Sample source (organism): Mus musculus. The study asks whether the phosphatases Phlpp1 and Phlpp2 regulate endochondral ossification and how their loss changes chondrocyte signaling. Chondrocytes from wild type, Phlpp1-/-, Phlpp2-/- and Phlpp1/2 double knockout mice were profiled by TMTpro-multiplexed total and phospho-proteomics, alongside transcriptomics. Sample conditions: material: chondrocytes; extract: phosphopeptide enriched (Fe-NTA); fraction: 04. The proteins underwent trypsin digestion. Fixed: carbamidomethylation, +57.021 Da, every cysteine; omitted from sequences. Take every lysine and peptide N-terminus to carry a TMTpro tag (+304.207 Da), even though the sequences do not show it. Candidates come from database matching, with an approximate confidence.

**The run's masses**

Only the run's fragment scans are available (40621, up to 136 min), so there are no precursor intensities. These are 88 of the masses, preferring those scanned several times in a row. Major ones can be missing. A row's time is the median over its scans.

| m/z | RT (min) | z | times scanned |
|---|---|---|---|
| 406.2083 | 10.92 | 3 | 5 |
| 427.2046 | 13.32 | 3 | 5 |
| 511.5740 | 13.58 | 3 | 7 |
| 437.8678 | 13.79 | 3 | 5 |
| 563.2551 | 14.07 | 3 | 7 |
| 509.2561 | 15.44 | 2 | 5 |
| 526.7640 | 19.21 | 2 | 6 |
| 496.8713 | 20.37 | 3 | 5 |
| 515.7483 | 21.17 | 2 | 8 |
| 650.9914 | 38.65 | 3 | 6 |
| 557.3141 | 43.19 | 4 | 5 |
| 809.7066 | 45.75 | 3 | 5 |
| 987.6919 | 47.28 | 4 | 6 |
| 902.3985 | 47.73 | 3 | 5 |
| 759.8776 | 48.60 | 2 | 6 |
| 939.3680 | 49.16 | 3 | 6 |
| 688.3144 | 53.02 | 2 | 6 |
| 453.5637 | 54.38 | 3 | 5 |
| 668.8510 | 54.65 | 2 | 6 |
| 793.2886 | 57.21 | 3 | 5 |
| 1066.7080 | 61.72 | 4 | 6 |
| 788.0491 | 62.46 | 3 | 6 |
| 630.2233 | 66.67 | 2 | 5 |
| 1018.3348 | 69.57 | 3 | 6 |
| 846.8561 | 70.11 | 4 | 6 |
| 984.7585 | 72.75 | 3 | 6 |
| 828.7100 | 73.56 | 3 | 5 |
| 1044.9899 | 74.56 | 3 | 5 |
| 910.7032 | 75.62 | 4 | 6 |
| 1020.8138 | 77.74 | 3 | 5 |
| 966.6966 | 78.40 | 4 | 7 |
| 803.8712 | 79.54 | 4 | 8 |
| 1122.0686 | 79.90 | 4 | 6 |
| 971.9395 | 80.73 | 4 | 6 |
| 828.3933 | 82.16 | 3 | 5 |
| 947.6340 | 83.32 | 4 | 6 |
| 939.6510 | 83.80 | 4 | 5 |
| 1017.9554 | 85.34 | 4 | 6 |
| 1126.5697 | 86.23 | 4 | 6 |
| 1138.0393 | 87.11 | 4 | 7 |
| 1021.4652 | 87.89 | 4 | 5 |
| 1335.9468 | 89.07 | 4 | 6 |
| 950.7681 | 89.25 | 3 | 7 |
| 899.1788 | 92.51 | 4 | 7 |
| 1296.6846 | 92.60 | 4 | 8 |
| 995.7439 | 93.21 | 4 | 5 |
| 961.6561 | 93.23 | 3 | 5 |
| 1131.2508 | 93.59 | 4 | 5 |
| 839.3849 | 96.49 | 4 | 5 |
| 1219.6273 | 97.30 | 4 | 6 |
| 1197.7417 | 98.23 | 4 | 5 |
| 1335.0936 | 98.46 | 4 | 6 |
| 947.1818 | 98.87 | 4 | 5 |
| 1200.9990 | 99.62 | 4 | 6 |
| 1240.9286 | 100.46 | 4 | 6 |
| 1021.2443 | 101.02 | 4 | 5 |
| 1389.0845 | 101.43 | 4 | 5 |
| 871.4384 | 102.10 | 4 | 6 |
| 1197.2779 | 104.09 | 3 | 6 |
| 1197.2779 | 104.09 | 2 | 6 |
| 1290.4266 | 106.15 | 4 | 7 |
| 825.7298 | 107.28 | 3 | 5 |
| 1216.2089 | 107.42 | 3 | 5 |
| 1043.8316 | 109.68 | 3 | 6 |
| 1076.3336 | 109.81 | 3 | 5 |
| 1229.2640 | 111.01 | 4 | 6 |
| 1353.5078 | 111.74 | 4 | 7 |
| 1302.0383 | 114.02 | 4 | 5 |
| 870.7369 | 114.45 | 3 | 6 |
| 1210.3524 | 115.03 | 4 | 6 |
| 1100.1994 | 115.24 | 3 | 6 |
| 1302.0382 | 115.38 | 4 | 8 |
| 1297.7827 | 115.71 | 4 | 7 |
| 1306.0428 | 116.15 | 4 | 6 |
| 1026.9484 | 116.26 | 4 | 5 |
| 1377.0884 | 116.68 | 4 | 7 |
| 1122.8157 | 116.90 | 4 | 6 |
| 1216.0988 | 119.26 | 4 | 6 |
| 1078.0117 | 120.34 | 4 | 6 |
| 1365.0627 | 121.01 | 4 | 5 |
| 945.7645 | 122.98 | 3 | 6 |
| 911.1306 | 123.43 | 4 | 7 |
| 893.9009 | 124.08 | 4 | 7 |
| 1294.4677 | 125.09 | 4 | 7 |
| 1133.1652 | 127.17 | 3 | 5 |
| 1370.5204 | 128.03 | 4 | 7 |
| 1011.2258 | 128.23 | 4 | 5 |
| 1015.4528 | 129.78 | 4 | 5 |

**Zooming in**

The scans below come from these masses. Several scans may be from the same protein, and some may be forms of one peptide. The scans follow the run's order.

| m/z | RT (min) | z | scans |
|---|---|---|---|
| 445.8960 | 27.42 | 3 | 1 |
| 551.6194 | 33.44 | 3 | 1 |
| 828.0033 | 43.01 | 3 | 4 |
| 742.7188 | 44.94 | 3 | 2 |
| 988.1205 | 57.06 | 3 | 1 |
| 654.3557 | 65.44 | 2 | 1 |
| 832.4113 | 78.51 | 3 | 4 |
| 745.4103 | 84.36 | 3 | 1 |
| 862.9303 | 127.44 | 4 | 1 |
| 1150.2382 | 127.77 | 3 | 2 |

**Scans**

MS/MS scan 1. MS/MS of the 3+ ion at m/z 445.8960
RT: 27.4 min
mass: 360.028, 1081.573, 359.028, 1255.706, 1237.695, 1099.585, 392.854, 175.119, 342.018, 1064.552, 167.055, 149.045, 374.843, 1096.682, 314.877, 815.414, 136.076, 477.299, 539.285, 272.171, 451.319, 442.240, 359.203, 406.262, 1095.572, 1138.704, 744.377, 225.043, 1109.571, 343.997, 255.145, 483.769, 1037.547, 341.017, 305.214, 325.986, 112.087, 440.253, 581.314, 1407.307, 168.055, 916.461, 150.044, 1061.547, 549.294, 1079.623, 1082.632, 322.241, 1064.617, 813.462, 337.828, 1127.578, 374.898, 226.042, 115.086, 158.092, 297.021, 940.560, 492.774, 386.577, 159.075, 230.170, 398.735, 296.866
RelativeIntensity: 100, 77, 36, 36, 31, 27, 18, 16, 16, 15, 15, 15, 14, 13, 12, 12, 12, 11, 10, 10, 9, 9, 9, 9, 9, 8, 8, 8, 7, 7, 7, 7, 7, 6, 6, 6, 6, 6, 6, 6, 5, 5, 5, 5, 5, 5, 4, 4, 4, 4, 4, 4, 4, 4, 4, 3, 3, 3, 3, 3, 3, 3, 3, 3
Sequence: TAYRT(ph)SPR
Assignment confidence: 0.85
From: Gelsolin (Gsn, P13020)
Explained peaks: 112.087: imm R-NH3, 136.076: imm Y, 158.092: y1-NH3, 175.119: y1, 255.145: y2-NH3, 272.171: y2, 305.214: whole tag, 359.203: y3, 398.735: b4^2, 406.262: b1, 440.253: b5-H3PO4^2, 442.240: y4-H3PO4, 477.299: b2, 483.769: b6-H3PO4^2

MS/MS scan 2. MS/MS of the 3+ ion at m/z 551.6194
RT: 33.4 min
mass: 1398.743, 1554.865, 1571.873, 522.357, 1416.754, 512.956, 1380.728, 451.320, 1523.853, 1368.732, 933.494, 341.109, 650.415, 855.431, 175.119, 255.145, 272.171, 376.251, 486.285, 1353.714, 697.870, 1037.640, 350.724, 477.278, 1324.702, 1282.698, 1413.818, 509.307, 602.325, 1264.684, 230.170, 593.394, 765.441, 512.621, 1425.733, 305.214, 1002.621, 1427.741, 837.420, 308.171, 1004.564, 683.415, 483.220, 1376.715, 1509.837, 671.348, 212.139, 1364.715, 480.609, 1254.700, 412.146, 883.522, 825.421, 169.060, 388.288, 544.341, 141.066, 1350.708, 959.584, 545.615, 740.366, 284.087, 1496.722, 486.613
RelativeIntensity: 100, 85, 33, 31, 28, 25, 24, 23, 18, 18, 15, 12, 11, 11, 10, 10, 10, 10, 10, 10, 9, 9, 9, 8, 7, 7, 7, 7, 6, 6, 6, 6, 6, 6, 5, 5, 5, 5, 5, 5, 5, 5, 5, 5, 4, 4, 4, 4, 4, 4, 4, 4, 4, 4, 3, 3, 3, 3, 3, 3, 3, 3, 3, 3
Sequence: APARPSS(ph)ASATPR
Assignment confidence: 0.90
Other contenders: APARPS(ph)SASATPR 0.05
From: Microtubule-associated protein 1S (Map1s, Q8C052)
Explained peaks (top candidate): 175.119: y1, 255.145: y2-NH3, 272.171: y2, 305.214: whole tag, 350.724: b4^2, 376.251: b1, 477.278: b7-H3PO4^2, 544.341: b3, 545.615: p-H2O^3, 602.325: y6, 671.348: y7-H3PO4, 683.415: b4-NH3, 855.431: y9-H3PO4

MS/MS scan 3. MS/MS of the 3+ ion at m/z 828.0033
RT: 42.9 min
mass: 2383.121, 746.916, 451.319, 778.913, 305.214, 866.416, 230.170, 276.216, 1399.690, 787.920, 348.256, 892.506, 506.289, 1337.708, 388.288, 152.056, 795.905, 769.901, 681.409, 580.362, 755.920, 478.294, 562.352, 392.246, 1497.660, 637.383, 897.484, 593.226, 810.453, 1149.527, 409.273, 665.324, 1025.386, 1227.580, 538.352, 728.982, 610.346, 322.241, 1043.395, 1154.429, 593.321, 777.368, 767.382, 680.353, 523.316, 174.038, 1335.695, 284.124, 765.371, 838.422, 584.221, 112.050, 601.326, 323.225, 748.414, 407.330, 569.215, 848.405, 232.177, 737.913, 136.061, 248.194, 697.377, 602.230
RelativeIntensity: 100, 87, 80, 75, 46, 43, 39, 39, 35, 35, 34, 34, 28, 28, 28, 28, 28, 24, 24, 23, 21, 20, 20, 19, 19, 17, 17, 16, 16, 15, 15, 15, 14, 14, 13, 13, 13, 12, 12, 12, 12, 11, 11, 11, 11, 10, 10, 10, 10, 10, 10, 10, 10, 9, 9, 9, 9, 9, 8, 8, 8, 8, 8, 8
Sequence: no peptide assigned

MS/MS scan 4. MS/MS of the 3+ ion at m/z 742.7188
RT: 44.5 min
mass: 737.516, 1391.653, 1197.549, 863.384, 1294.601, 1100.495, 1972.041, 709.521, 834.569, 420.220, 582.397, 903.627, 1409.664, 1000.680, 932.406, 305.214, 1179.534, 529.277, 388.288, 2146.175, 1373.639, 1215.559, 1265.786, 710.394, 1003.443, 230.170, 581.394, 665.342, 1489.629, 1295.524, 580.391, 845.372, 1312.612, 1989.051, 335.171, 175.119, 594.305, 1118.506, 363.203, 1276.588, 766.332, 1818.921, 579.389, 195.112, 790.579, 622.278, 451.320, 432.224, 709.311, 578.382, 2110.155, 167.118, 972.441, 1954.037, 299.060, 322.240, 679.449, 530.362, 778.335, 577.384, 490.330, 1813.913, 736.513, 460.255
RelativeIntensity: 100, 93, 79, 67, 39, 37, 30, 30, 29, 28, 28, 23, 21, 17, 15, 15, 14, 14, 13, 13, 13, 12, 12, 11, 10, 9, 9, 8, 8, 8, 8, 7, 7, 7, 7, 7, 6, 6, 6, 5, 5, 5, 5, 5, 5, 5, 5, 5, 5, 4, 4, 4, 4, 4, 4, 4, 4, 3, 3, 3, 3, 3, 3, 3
Sequence: KPPPPAS(ph)PGSSDSSAR
Assignment confidence: 0.99
From: Microtubule-associated protein 1S (Map1s, Q8C052)
Explained peaks: 167.118: int. PP-CO, 175.119: y1, 195.112: int. PP, 305.214: whole tag, 363.203: int. PPPA, 420.220: y4, 460.255: int. PPPPA, 622.278: y6, 709.311: y7, 709.521: a1, 737.516: b1, 766.332: y8, 834.569: b2, 845.372: y9-H2O, 863.384: y9, 903.627: a3, 932.406: y10-H3PO4, 1003.443: y11-H3PO4, 1100.495: y12-H3PO4, 1197.549: y13-H3PO4, 1265.786: b7-H3PO4, 1294.601: y14-H3PO4, 1295.524: y13, 1391.653: y15-H3PO4, 1489.629: y15, 1954.037: b15-H3PO4

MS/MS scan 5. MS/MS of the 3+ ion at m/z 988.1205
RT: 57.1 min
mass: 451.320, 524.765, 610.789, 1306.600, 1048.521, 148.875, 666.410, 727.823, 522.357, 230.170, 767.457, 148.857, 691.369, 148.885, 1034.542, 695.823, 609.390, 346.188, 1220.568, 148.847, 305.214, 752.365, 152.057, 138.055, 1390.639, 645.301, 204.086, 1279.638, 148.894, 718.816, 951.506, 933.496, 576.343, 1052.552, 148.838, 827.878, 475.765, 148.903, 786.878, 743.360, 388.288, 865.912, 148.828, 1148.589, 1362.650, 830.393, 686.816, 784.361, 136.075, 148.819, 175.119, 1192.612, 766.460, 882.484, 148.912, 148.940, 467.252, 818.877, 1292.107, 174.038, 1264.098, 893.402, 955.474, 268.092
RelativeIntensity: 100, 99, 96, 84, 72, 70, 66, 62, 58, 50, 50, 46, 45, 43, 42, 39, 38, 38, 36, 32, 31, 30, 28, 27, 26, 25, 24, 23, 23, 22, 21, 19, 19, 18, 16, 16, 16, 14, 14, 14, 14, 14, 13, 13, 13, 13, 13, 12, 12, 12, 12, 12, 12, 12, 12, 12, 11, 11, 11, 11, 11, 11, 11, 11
Sequence: RDDIEDGDSM(ox)ISSATS(ph)DTGSAK
Assignment confidence: 0.90
Other contenders: RDDIEDGDSM(ox)ISSAT(ph)SDTGSAK 0.05
From: Protein polybromo-1 (Pbrm1, Q8BSQ9)
Explained peaks (top candidate): 305.214: whole tag, 346.188: b3^2, 451.320: y1, 467.252: b5^2, 522.357: y2, 524.765: b6^2, 576.343: b2, 609.390: y3, 610.789: b8^2, 645.301: b9-H2O^2, 666.410: y4, 691.369: b3, 718.816: b10-H2O^2, 727.823: b10^2, 767.457: y5, 784.361: b11^2, 818.877: b12-H2O^2, 827.878: b12^2, 882.484: y6, 933.496: b5, 951.506: y7-H3PO4, 1048.521: b6, 1052.552: y8-H3PO4, 1220.568: b8, 1390.639: b10-CH4SO

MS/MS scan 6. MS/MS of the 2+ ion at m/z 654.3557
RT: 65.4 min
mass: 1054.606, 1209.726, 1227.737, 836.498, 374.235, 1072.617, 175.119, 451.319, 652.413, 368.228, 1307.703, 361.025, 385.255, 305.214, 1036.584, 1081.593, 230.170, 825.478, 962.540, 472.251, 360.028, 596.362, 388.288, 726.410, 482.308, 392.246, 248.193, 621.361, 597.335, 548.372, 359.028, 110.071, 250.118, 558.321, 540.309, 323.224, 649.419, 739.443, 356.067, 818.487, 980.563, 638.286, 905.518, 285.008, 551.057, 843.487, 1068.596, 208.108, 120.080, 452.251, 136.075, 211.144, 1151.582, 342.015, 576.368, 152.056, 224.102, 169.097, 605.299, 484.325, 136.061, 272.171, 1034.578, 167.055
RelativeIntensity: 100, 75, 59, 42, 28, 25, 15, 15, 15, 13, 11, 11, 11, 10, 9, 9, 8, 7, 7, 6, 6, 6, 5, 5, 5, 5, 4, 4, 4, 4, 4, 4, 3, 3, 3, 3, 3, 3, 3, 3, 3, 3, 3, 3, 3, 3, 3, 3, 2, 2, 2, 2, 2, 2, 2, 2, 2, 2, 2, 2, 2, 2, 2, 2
Sequence: S(ph)PSPAVPLR
Assignment confidence: 0.99
From: Nuclear factor related to kappa-B-binding protein (Nfrkb, Q6PIJ4)
Explained peaks: 175.119: y1, 305.214: whole tag, 368.228: y3-NH3, 385.255: y3, 452.251: int. PSPAV, 484.325: y4, 558.321: b3-H3PO4, 638.286: b3-H2O, 652.413: y6, 726.410: b5-H3PO4, 739.443: y7, 818.487: y8-H2O, 825.478: b6-H3PO4, 836.498: y8, 1307.703: p

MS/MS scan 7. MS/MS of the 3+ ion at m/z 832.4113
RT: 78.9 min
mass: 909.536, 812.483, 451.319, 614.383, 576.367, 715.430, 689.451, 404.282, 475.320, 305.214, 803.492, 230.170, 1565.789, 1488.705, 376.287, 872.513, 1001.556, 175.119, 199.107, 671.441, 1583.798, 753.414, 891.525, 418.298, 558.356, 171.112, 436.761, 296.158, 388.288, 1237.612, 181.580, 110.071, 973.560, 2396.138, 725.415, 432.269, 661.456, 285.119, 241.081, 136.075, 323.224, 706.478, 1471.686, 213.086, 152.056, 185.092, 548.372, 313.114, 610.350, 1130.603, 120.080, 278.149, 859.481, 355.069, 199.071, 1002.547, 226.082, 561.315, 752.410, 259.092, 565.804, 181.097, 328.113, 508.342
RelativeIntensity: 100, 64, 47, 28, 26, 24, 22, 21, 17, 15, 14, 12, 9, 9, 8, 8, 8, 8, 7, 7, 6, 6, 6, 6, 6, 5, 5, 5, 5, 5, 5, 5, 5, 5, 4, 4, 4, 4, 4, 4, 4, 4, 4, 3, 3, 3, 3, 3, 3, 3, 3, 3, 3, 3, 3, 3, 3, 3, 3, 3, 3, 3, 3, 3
Sequence: VATLNS(ph)EEENDPPTYK
Assignment confidence: 0.99
From: Vigilin (Hdlbp, Q8VDJ3)
Explained peaks: 136.075: imm Y, 171.112: int. PT-CO, 181.097: int. PT-H2O, 185.092: int. DP-CO, 199.107: int. PT, 213.086: int. DP, 241.081: int. EE-H2O, 259.092: int. EE, 278.149: int. PPT-H2O, 296.158: int. PPT, 305.214: whole tag, 376.287: a1, 404.282: b1, 451.319: y1, 475.320: b2, 548.372: a3, 558.356: b3-H2O, 576.367: b3, 614.383: y2, 661.456: a4, 671.441: b4-H2O, 689.451: b4, 715.430: y3, 803.492: b5, 812.483: y4, 872.513: b6-H3PO4, 891.525: y5-H2O, 909.536: y5, 1001.556: b7-H3PO4, 1130.603: b8-H3PO4, 1488.705: b11-H3PO4

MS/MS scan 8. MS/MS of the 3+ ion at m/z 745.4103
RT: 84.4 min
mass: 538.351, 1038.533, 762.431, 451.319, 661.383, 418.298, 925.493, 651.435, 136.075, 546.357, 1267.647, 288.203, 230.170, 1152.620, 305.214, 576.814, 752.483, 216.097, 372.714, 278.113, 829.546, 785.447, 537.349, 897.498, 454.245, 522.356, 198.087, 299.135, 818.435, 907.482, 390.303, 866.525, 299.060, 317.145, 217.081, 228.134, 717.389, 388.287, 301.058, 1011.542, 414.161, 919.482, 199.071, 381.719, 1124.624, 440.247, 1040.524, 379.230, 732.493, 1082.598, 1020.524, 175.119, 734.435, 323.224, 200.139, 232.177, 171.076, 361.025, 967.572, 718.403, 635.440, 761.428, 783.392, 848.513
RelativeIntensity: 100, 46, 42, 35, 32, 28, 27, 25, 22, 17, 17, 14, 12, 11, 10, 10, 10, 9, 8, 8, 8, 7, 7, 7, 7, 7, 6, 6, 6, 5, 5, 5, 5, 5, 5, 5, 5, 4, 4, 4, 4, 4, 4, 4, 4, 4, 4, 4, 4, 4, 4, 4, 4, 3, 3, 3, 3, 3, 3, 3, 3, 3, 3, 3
Sequence: LQDTYNLDTNTISK
Assignment confidence: 0.99
From: Prolyl 4-hydroxylase subunit alpha-1 (P4ha1, Q60715)
Explained peaks: 136.075: imm Y, 198.087: int. TN-H2O, 199.071: int. DT-H2O, 200.139: int. NL-CO, 216.097: int. TN, 217.081: int. DT, 228.134: int. NL, 278.113: int. YN, 299.135: int. TNT-H2O, 305.214: whole tag, 317.145: int. TNT, 390.303: a1, 418.298: b1, 451.319: y1, 538.351: y2, 546.357: b2, 651.435: y3, 661.383: b3, 734.435: a4, 752.483: y4, 762.431: b4, 848.513: y5-H2O, 866.525: y5, 897.498: a5, 907.482: b5-H2O, 925.493: b5, 967.572: y6, 1082.598: y7, 1124.624: a7, 1152.620: b7, 1267.647: b8

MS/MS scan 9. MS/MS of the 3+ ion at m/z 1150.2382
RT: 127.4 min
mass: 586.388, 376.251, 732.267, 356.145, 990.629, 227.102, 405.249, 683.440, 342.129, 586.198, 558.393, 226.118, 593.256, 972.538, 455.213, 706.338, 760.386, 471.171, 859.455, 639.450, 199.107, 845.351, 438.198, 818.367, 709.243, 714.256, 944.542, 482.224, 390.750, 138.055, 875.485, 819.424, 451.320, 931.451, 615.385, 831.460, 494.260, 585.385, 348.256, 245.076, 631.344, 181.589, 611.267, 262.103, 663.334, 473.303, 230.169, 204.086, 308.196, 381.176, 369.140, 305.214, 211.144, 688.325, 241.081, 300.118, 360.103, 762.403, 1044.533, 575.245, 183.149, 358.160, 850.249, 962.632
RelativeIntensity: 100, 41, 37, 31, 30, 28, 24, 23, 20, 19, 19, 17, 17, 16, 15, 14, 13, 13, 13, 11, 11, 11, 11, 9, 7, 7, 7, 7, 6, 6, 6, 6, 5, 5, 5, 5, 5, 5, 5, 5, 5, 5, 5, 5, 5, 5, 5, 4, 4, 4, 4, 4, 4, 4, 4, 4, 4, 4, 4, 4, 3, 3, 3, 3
Sequence: APLPPPLPEEVIPQPDSS(ph)LEILPEDEDGA
Assignment confidence: 0.45
Other contenders: APLPPPLPEEVIPQPDS(ph)SLEILPEDEDGA 0.40
From: TBC1 domain family member 17 (Tbc1d17, Q8BYH7)
Explained peaks (top candidate): 262.103: y3, 300.118: int. PDS, 305.214: whole tag, 308.196: int. PLP, 342.129: int. PED, 348.256: a1, 356.145: int. PEE, 358.160: int. EEV, 360.103: int. DED, 376.251: b1, 405.249: int. PLPP, 438.198: int. PQPD, 455.213: int. PEEV, 471.171: int. PEDE, 473.303: b2, 558.393: a3, 586.198: int. PEDED, 586.388: b3, 615.385: int. PLPPPL, 631.344: int. PPPLPE, 663.334: int. PPLPEE, 683.440: b4, 709.243: int. PDSS(ph)LE, 714.256: y7-H2O, 732.267: y7, 845.351: y8, 962.632: a7, 990.629: b7

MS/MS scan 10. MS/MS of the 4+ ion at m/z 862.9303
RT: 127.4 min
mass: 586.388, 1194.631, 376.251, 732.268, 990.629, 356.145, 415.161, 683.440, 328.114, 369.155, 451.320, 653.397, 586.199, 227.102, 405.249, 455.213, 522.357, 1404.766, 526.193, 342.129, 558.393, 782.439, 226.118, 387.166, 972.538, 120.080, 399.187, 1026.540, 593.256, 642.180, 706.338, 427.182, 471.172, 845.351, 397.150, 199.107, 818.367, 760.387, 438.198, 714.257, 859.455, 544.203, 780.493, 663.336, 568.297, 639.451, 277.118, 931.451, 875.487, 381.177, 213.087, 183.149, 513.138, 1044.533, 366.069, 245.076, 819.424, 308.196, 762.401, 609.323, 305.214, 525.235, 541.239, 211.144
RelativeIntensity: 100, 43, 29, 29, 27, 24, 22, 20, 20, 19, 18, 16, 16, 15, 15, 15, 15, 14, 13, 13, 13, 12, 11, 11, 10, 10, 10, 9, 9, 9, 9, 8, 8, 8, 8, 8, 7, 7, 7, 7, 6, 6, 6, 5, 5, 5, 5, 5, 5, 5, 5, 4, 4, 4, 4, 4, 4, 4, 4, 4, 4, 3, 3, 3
Sequence: APLPPPLPEEVIPQPDSS(ph)LEILPEDEDGA
Assignment confidence: 0.45
Other contenders: APLPPPLPEEVIPQPDS(ph)SLEILPEDEDGA 0.45
From: TBC1 domain family member 17 (Tbc1d17, Q8BYH7)
Explained peaks (top candidate): 305.214: whole tag, 308.196: int. PLP, 342.129: int. PED, 356.145: int. PEE, 376.251: b1, 405.249: int. PLPP, 438.198: int. PQPD, 455.213: int. PEEV, 471.172: int. PEDE, 558.393: a3, 568.297: int. PEEVI, 586.199: int. PEDED, 586.388: b3, 663.336: int. PPLPEE, 683.440: b4, 714.257: y7-H2O, 732.268: y7, 780.493: b5, 845.351: y8, 990.629: b7

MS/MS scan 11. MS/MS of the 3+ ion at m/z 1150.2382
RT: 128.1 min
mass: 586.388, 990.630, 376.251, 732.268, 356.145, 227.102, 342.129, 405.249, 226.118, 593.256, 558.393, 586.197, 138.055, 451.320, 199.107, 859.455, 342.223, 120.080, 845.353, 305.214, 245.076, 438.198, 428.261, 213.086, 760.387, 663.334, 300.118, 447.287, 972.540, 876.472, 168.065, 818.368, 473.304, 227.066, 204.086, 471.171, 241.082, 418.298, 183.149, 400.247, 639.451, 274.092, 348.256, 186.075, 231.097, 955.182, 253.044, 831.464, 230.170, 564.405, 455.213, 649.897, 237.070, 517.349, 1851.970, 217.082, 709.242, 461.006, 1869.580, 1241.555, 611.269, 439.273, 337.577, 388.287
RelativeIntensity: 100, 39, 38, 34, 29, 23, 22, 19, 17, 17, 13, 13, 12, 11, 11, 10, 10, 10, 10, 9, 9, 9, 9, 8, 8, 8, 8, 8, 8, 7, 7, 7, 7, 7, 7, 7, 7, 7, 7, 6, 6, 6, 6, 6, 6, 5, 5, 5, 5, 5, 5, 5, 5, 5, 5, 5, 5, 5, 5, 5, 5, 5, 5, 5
Sequence: APLPPPLPEEVIPQPDSS(ph)LEILPEDEDGA
Assignment confidence: 0.30
Other contenders: APLPPPLPEEVIPQPDS(ph)SLEILPEDEDGA 0.30
From: TBC1 domain family member 17 (Tbc1d17, Q8BYH7), if the peptide is right
Explained peaks (top candidate): 300.118: int. PDS, 305.214: whole tag, 342.129: int. PED, 348.256: a1, 356.145: int. PEE, 376.251: b1, 405.249: int. PLPP, 438.198: int. PQPD, 455.213: int. PEEV, 471.171: int. PEDE, 473.304: b2, 558.393: a3, 586.197: int. PEDED, 586.388: b3, 663.334: int. PPLPEE, 709.242: int. PDSS(ph)LE, 732.268: y7, 845.353: y8, 990.630: b7

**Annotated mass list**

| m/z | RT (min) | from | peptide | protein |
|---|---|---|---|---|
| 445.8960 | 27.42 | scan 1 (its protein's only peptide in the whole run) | TAYRT(ph)SPR | Gsn (rests on one peptide) |
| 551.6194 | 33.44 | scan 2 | APARPSS(ph)ASATPR (site uncertain) | Map1s |
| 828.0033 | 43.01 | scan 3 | not assigned | - |
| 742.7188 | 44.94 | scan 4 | KPPPPAS(ph)PGSSDSSAR | Map1s |
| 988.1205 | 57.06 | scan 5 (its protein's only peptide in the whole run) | RDDIEDGDSM(ox)ISSATS(ph)DTGSAK (site uncertain) | Pbrm1 (rests on one peptide) |
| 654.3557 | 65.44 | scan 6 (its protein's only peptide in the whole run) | S(ph)PSPAVPLR | Nfrkb (rests on one peptide) |
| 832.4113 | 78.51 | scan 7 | VATLNS(ph)EEENDPPTYK | Hdlbp |
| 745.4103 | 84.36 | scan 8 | LQDTYNLDTNTISK | P4ha1 |
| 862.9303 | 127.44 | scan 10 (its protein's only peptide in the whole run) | APLPPPLPEEVIPQPDSS(ph)LEILPEDEDGA (site uncertain) | Tbc1d17 (rests on one peptide) |
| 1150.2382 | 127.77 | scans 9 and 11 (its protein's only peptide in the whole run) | APLPPPLPEEVIPQPDSS(ph)LEILPEDEDGA (site uncertain) | Tbc1d17 (rests on one peptide) |

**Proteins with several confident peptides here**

- Scans 2 and 4: 2 peptides of Microtubule-associated protein 1S (Map1s, Q8C052). These scans cover residues 678-693 and 780-792 of its 973 residues.